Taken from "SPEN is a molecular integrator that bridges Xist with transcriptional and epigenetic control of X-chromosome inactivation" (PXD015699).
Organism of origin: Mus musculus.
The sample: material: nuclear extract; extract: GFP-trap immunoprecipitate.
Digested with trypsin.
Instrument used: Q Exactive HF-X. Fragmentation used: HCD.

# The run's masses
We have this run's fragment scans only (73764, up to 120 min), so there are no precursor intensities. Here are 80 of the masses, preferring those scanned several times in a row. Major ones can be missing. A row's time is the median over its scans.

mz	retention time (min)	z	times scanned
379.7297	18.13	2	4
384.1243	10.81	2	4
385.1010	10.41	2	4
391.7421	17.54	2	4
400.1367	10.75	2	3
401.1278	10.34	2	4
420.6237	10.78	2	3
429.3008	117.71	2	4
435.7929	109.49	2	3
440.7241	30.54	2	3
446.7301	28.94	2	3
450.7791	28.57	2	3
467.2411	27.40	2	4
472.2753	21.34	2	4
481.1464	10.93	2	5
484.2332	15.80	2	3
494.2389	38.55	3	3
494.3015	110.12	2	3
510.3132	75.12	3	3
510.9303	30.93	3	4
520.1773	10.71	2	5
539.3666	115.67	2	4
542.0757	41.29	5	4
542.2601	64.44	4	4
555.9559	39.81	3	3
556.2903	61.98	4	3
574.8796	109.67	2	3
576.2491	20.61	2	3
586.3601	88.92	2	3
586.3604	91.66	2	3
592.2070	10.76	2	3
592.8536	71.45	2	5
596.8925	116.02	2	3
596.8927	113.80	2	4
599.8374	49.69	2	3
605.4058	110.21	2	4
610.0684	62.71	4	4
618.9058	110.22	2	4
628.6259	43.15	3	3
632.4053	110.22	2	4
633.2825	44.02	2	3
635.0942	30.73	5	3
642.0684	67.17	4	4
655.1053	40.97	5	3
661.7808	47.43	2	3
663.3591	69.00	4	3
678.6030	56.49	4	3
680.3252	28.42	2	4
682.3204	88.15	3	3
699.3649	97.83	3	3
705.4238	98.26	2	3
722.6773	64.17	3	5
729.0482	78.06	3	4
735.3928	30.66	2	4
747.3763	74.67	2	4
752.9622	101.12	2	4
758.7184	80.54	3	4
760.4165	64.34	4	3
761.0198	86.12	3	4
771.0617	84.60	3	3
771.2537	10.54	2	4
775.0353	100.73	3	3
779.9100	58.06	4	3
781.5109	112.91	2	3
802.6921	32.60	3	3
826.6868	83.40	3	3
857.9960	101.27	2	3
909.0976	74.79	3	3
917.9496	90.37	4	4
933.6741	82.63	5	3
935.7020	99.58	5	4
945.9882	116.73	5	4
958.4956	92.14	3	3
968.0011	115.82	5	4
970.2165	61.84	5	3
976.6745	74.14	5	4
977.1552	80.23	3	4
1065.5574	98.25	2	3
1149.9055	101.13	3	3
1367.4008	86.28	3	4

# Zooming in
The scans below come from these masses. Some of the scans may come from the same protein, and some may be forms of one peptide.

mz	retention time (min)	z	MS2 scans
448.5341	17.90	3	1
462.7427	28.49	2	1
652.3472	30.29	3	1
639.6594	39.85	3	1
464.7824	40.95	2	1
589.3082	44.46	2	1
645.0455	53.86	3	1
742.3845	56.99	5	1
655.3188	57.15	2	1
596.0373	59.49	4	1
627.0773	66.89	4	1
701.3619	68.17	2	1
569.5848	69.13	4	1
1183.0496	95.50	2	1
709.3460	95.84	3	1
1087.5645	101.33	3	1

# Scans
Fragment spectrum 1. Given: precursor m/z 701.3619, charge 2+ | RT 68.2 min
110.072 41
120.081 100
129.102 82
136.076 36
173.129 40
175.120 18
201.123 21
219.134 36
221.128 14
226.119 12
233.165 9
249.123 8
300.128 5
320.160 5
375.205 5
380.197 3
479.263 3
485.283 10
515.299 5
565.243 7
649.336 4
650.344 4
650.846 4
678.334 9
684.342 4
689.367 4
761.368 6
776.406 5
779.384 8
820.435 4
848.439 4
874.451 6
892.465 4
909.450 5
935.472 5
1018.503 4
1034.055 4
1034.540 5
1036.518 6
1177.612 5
Labelled peaks: 219.134 (y2+ +SL) | 300.128 (b3+ +NNA) | 565.243 (b5+ +QH) | 678.334 (b6+ +L) | 779.384 (b7+ +T) | 892.465 (b8+ +I) | 1036.518 (b10+ +SG) | 201.123 (y2-H2O+) | 761.368 (b7-H2O+) | 874.451 (b8-H2O+) | 1018.503 (b10-H2O+) | 110.072 (imm. H) | 120.081 (imm. F)
Top hit: NNAQHLTISGFSL (almost certain, 99%)
Protein: Serine/threonine-protein kinase greatwall (Mastl, Q8C0P0)

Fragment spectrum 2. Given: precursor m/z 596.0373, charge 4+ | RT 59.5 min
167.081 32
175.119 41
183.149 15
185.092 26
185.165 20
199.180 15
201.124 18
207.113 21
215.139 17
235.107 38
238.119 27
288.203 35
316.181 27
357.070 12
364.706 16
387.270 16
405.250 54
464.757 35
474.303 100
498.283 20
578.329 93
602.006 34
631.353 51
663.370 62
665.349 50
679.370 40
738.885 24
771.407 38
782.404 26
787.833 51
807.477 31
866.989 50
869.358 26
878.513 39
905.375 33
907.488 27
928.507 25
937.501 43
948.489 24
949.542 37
Labelled peaks: 175.119 (y1+ +R) | 288.203 (y2+ +I) | 387.270 (y3+ +V) | 474.303 (y4+ +S) | 807.477 (y7+ +YAV) | 878.513 (y8+ +A) | 949.542 (y9+ +A) | 665.349 (y13++) | 738.885 (y14++ +F) | 782.404 (y15++ +S) | 905.375 (b8+) | 787.833 (b15++) | 869.358 (b16++ +Y)
Top hit: DRGWESSSFAGDHAAYAVSVIR (almost certain, 99%)
Protein: DBF4-type zinc finger-containing protein 2 homolog (Zdbf2, Q5SS00)

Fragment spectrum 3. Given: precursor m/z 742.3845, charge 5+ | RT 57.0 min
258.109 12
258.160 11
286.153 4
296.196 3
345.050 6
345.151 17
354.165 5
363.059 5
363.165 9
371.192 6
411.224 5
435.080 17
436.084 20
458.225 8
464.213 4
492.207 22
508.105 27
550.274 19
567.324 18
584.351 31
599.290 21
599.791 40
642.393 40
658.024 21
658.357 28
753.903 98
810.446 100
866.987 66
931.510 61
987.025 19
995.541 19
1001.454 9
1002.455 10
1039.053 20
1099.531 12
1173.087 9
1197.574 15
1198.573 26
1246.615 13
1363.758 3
Labelled peaks: 1099.531 (y11+) | 550.274 (y11++) | 1173.087 (y22++) | 258.160 (b2+ +RT) | 584.351 (b5+ +VIN) | 567.324 (b10++) | 1363.758 (b12+ +MV)
Top hit: RTVINPPQNLMVPEVGIDLNRHDPKPNAGDDSAK (about even, 60%)
Protein: DBF4-type zinc finger-containing protein 2 homolog (Zdbf2, Q5SS00), if the peptide is right

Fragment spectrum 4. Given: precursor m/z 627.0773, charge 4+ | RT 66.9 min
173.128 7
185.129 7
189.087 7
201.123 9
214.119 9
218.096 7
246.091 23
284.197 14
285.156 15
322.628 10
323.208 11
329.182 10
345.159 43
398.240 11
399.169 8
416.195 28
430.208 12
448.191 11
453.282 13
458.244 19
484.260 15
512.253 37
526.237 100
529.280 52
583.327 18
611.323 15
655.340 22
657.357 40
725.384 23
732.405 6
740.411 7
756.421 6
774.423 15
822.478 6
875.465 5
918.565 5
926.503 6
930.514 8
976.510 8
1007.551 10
Labelled peaks: 774.423 (y7+) | 875.465 (y8+ +T) | 976.510 (y9+ +T) | 201.123 (b2+ +VT) | 926.503 (b8+) | 529.280 (b9++ +M) | 173.128 (a2+)
Top hit: VTLNRDINMMDILTTPSMSKPK (highly likely, 90%)
Protein: Serine/threonine-protein kinase greatwall (Mastl, Q8C0P0)

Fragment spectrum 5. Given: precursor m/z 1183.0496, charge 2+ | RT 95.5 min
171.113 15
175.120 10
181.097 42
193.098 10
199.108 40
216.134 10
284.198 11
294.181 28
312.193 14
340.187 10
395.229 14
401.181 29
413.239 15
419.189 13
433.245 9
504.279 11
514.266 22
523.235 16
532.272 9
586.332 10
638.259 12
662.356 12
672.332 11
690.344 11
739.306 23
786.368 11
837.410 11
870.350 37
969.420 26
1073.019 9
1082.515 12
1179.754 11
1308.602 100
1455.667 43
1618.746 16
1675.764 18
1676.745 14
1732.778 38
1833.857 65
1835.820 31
Labelled peaks: 523.235 (y4+) | 638.259 (y5+ +D) | 739.306 (y6+ +T) | 870.350 (y7+ +M) | 969.420 (y8+ +V) | 1082.515 (y9+ +I) | 1308.602 (y11+ +PE) | 1455.667 (y12+ +F) | 1618.746 (y13+ +Y) | 1675.764 (y14+ +G) | 1732.778 (y15+ +G) | 1833.857 (y16+ +T) | 1073.019 (y19++ +PTI) | 419.189 (b4+) | 532.272 (b5+ +I) | 690.344 (b7+ +TG) | 401.181 (b4-H2O+) | 514.266 (b5-H2O+) | 672.332 (b7-H2O+) | 193.098 (a2+) | 504.279 (a5+) | 171.113 (internal-PT-CO) | 181.097 (internal-PT-H2O) | 199.108 (internal-PT) | 294.181 (internal-PTI-H2O) | 312.193 (internal-PTI) | 340.187 (internal-PEI) | 413.239 (internal-PTIT)
Top hit: GYPTITGGYFPEIVMTDMNMK (almost certain, 99%)
Protein: UDP-N-acetylglucosamine transferase subunit ALG13 (Alg13, Q9D8C3)

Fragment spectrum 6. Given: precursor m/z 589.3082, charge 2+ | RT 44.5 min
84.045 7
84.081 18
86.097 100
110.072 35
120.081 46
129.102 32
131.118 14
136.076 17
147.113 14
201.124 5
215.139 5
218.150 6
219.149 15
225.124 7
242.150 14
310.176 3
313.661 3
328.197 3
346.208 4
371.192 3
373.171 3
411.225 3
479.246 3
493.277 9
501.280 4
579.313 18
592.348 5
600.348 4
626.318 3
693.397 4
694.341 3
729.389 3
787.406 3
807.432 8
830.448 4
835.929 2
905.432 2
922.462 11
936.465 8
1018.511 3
Labelled peaks: 147.113 (y1+ +K) | 310.176 (y2+ +Y) | 411.225 (y3+ +T) | 579.313 (y5+ +PA) | 694.341 (y6+ +D) | 807.432 (y7+ +L) | 936.465 (y8+ +E) | 242.150 (b2+ +LQ) | 371.192 (b3+ +E) | 129.102 (y1-H2O+) | 225.124 (b2-NH3+) | 84.045 (imm. E-H2O) | 84.081 (imm. K-NH3) | 86.097 (imm. L/I) | 136.076 (imm. Y)
Top hit: LQELDPATYK (almost certain, 99%)
Protein: Ankyrin repeat domain 12 (Ankrd12, G5E893)
Probably mixed in: SGIDNTVFQAK [z=2] - 218.150 (y2+) | 346.208 (y3+) | 373.171 (b4+) | 493.277 (y4+) | 592.348 (y5+) | 693.397 (y6+) | 922.462 (y8+)

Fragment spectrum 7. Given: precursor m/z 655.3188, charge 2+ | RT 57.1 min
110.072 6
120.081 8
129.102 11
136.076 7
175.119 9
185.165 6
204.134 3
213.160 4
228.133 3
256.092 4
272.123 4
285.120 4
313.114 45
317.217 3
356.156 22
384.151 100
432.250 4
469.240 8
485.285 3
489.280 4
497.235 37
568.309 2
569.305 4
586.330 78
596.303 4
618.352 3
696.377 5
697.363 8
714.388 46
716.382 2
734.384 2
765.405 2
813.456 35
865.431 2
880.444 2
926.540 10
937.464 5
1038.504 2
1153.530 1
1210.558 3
Labelled peaks: 204.134 (y2+ +GK) | 317.217 (y3+ +L) | 432.250 (y4+ +D) | 618.352 (y6+ +SV) | 765.405 (y7+ +F) | 880.444 (y8+ +D) | 937.464 (y9+ +G) | 469.240 (y9++) | 1038.504 (y10+ +T) | 1153.530 (y11+ +D) | 1210.558 (y12+ +G) | 272.123 (b3+ +VGD) | 129.102 (a2+) | 120.081 (imm. F)
Top hit: VGDTGDFSVDLGK (highly likely, 90%)
Protein: DBF4-type zinc finger-containing protein 2 homolog (Zdbf2, Q5SS00)

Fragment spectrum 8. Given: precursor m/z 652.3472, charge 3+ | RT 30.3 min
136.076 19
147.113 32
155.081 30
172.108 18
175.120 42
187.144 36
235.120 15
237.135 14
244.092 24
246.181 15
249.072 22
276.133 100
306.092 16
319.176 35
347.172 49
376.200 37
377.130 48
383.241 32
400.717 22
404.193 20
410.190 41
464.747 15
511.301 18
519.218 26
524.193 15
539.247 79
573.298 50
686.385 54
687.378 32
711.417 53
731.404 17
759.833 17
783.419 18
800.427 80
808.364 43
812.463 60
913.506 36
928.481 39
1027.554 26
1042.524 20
Labelled peaks: 147.113 (y1+ +K) | 246.181 (y2+ +V) | 383.241 (y3+ +H) | 511.301 (y4+ +Q) | 711.417 (y6+ +SI) | 812.463 (y7+ +T) | 913.506 (y8+ +T) | 1027.554 (y9+ +N) | 573.298 (b5+) | 686.385 (b6+ +L) | 800.427 (b7+ +N) | 400.717 (b7++) | 928.481 (b8+ +Q) | 464.747 (b8++) | 1042.524 (b9+ +N) | 187.144 (a2+) | 237.135 (internal-HV)
Top hit: TIRSDLNQNTTSIQHVK (almost certain, 99%)
Protein: DBF4-type zinc finger-containing protein 2 homolog (Zdbf2, Q5SS00)

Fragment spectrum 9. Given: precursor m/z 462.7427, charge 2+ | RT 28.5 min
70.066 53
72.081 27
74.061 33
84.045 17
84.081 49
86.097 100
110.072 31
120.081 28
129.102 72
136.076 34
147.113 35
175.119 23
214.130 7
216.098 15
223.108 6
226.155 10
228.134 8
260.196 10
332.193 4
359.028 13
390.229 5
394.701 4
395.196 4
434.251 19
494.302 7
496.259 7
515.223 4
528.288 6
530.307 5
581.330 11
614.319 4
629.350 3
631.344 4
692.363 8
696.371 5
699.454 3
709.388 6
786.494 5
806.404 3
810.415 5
Labelled peaks: 147.113 (y1+ +K) | 260.196 (y2+ +L) | 494.302 (y4+ +SF) | 581.330 (y5+ +S) | 709.388 (y6+ +Q) | 216.098 (b2+ +TN) | 129.102 (y1-H2O+) | 692.363 (y6-NH3+) | 806.404 (y7-NH3+) | 74.061 (a1+) | 84.045 (imm. Q-NH3) | 84.081 (imm. K-NH3) | 86.097 (imm. L/I) | 120.081 (imm. F)
Top hit: TNQSSFLK (almost certain, 99%)
Protein: DBF4-type zinc finger-containing protein 2 homolog (Zdbf2, Q5SS00)

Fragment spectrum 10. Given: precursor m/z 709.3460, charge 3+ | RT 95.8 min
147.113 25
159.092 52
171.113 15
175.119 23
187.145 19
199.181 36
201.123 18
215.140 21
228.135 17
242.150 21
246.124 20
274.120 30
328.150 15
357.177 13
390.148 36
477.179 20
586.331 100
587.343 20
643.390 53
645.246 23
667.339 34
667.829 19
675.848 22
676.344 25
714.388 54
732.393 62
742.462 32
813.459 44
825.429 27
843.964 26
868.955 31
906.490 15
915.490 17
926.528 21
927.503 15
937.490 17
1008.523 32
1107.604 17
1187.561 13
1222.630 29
Labelled peaks: 147.113 (y1+ +K) | 1107.604 (y9+) | 1222.630 (y10+ +D) | 675.848 (y11++ +Q) | 732.393 (y12++ +L) | 825.429 (y13++ +W) | 390.148 (b3+ +(-17.03)-QFM) | 477.179 (b4+ +S) | 667.339 (y11-NH3++) | 645.246 (b5-H2O+) | 357.177 (internal-LQD) | 159.092 (imm. W) | 676.344 (y11++ M+1)
Top hit: (-17.03)-QFMSWLQDVDDKFDKLK (almost certain, 99%)
Protein: Ankyrin repeat domain 12 (Ankrd12, G5E893)

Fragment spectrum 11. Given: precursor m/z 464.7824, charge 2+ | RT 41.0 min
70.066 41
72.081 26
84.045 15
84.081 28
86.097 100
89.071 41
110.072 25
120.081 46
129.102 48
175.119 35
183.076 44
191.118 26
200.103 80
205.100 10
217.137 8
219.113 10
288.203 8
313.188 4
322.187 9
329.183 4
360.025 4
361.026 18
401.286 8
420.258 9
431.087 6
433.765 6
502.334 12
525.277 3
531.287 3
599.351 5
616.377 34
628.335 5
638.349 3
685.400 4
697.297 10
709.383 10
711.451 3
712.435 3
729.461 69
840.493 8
Labelled peaks: 175.119 (y1+ +R) | 288.203 (y2+ +I) | 401.286 (y3+ +L) | 502.334 (y4+ +T) | 616.377 (y5+ +N) | 729.461 (y6+ +L) | 200.103 (b2+ +AQ) | 313.188 (b3+ +L) | 599.351 (y5-NH3+) | 711.451 (y6-H2O+) | 712.435 (y6-NH3+) | 840.493 (y7-NH3+) | 420.258 (y7-H2O++) | 183.076 (b2-NH3+) | 329.183 (internal-LNT) | 84.045 (imm. Q-NH3) | 86.097 (imm. L/I)
Top hit: AQLNTLIR (almost certain, 99%)
Protein: Ankyrin repeat domain 12 (Ankrd12, G5E893)

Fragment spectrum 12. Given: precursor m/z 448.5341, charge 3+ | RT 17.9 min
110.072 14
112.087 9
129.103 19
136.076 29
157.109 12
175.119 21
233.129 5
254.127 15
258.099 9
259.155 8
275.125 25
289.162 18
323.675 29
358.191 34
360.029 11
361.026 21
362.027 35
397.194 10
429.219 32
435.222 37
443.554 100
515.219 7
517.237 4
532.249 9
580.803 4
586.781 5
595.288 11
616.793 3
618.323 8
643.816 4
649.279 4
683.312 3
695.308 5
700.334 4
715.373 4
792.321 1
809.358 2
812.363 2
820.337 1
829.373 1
Labelled peaks: 175.119 (y1+ +R) | 289.162 (y2+ +N) | 532.249 (y4+ +QD) | 695.308 (y5+ +Y) | 809.358 (y6+ +N) | 275.125 (b2+ +HH) | 649.279 (b5+ +PYN) | 812.363 (b6+ +Y) | 157.109 (y1-H2O+) | 515.219 (y4-NH3+) | 792.321 (y6-NH3+) | 517.237 (b4-H2O+) | 110.072 (imm. H) | 112.087 (imm. R-NH3) | 136.076 (imm. Y)
Top hit: HHPYNYQDNR (almost certain, 99%)
Protein: DBF4-type zinc finger-containing protein 2 homolog (Zdbf2, Q5SS00)

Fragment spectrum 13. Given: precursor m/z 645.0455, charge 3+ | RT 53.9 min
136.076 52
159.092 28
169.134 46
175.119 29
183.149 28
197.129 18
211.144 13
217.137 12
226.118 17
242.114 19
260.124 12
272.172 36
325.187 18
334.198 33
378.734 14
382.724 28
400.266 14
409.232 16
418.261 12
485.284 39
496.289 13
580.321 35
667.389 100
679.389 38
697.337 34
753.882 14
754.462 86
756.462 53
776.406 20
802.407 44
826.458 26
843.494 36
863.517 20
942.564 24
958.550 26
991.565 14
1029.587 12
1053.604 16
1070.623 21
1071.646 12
Labelled peaks: 756.462 (y7+) | 378.734 (y7++) | 843.494 (y8+ +S) | 942.564 (y9+ +V) | 1070.623 (y10+ +Q) | 667.389 (b6+) | 334.198 (b6++) | 382.724 (b7++ +P) | 863.517 (b8+ +V) | 991.565 (b9+ +Q) | 496.289 (b9++) | 1053.604 (y10-NH3+) | 325.187 (internal-VPQ)
Top hit: VSRVPQPVQVSPSLLQAK (highly likely, 90%)
Protein: Ankyrin repeat domain 12 (Ankrd12, G5E893)

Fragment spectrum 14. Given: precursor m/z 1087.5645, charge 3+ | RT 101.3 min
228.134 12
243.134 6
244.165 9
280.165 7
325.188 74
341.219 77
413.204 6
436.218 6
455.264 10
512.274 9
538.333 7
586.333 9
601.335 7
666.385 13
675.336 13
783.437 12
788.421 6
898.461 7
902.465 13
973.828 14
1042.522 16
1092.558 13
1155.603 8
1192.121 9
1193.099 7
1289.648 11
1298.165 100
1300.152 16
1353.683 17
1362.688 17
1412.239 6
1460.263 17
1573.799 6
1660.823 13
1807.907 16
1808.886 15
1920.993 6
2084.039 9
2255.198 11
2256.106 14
Labelled peaks: 244.165 (y2+ +PK) | 341.219 (y3+ +P) | 455.264 (y4+ +N) | 228.134 (y4++) | 783.437 (y7+ +QSL) | 898.461 (y8+ +D) | 1155.603 (y10+ +KE) | 1573.799 (y14+) | 1660.823 (y15+ +S) | 1807.907 (y16+ +F) | 1920.993 (y17+ +I) | 2084.039 (y18+ +Y) | 1042.522 (y18++) | 1192.121 (y21++ +SLV) | 1298.165 (y23++ +PD) | 1460.263 (y26++ +PVQ) | 973.828 (y26+++) | 538.333 (b5+) | 666.385 (b6+ +Q) | 1289.648 (y23-NH3++) | 1353.683 (y24-NH3++) | 243.134 (internal-LE) | 325.188 (internal-PVQ) | 413.204 (internal-PDSL) | 512.274 (internal-PDSLV) | 675.336 (internal-PDSLVY)
Top hit: VLEPVQPDSLVYIFSSLSMKEDQSLNPPK (almost certain, 99%)
Protein: DBF4-type zinc finger-containing protein 2 homolog (Zdbf2, Q5SS00)

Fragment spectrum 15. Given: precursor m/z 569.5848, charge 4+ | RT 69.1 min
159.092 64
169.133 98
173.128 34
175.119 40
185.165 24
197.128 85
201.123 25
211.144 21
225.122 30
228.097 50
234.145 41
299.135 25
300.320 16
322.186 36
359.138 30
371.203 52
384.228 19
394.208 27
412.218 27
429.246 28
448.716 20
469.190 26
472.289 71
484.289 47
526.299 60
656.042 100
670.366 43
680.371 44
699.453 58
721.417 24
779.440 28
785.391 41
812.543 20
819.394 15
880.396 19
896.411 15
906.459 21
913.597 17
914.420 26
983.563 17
Labelled peaks: 175.119 (y1+ +R) | 472.289 (y4+ +PIS) | 699.453 (y6+ +VK) | 812.543 (y7+ +I) | 913.597 (y8+ +T) | 983.563 (y17++) | 656.042 (y17+++) | 721.417 (y19+++ +PV) | 211.144 (b2+ +IP)
Top hit: IPVPRPPSIEEFTIVKPISR (highly likely, 90%)
Protein: Serine/threonine-protein kinase greatwall (Mastl, Q8C0P0)

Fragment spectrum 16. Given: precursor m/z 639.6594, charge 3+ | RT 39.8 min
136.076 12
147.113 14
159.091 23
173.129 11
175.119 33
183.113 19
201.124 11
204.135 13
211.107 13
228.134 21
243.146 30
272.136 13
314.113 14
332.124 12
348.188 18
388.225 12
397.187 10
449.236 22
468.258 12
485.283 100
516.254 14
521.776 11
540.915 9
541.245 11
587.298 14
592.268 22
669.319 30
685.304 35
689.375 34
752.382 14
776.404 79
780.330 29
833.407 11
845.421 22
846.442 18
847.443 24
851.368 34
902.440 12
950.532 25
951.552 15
Labelled peaks: 147.113 (y1+ +K) | 752.382 (y13++) | 845.421 (y14++ +W) | 902.440 (y15++ +N) | 228.134 (b2+ +LN) | 211.107 (b2-NH3+) | 397.187 (b3-NH3+) | 159.091 (imm. W)
Top hit: LNWEDTAHPVTHQLQK (highly likely, 90%)
Protein: DBF4-type zinc finger-containing protein 2 homolog (Zdbf2, Q5SS00)

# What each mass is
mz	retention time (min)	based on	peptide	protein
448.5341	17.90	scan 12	HHPYNYQDNR	Zdbf2
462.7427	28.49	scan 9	TNQSSFLK	Zdbf2
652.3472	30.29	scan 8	TIRSDLNQNTTSIQHVK	Zdbf2
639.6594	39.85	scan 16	LNWEDTAHPVTHQLQK	Zdbf2
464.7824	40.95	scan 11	AQLNTLIR	Ankrd12
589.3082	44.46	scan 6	LQELDPATYK	Ankrd12
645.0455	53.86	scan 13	VSRVPQPVQVSPSLLQAK	Ankrd12
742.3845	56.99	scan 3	RTVINPPQNLMVPEVGIDLNRHDPKPNAGDDSAK (uncertain)	Zdbf2, if the peptide is right
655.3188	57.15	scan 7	VGDTGDFSVDLGK	Zdbf2
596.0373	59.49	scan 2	DRGWESSSFAGDHAAYAVSVIR	Zdbf2
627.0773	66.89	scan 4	VTLNRDINMMDILTTPSMSKPK	Mastl
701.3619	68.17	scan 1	NNAQHLTISGFSL	Mastl
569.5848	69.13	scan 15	IPVPRPPSIEEFTIVKPISR	Mastl
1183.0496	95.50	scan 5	GYPTITGGYFPEIVMTDMNMK	Alg13
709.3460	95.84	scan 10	(-17.03)-QFMSWLQDVDDKFDKLK	Ankrd12
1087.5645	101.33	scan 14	VLEPVQPDSLVYIFSSLSMKEDQSLNPPK	Zdbf2

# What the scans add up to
- Scans 1, 4 and 15: 3 peptides of Serine/threonine-protein kinase greatwall (Mastl, Q8C0P0). These scans cover residues 23-42, 179-200 and 853-865 of its 865 residues.
- Scans 2, 7, 8, 9, 12, 14 and 16: 7 peptides of DBF4-type zinc finger-containing protein 2 homolog (Zdbf2, Q5SS00). These scans cover residues 50-59, 1688-1703, 1721-1742, 1870-1886, 1889-1901, 1976-2004 and 2087-2094 of its 2493 residues. Scan 3 may belong here too.
- Scans 6, 10, 11 and 13: 4 peptides of Ankyrin repeat domain 12 (Ankrd12, G5E893). These scans cover residues 1019-1026, 1768-1785, 1964-1980 and 2006-2015 of its 2041 residues.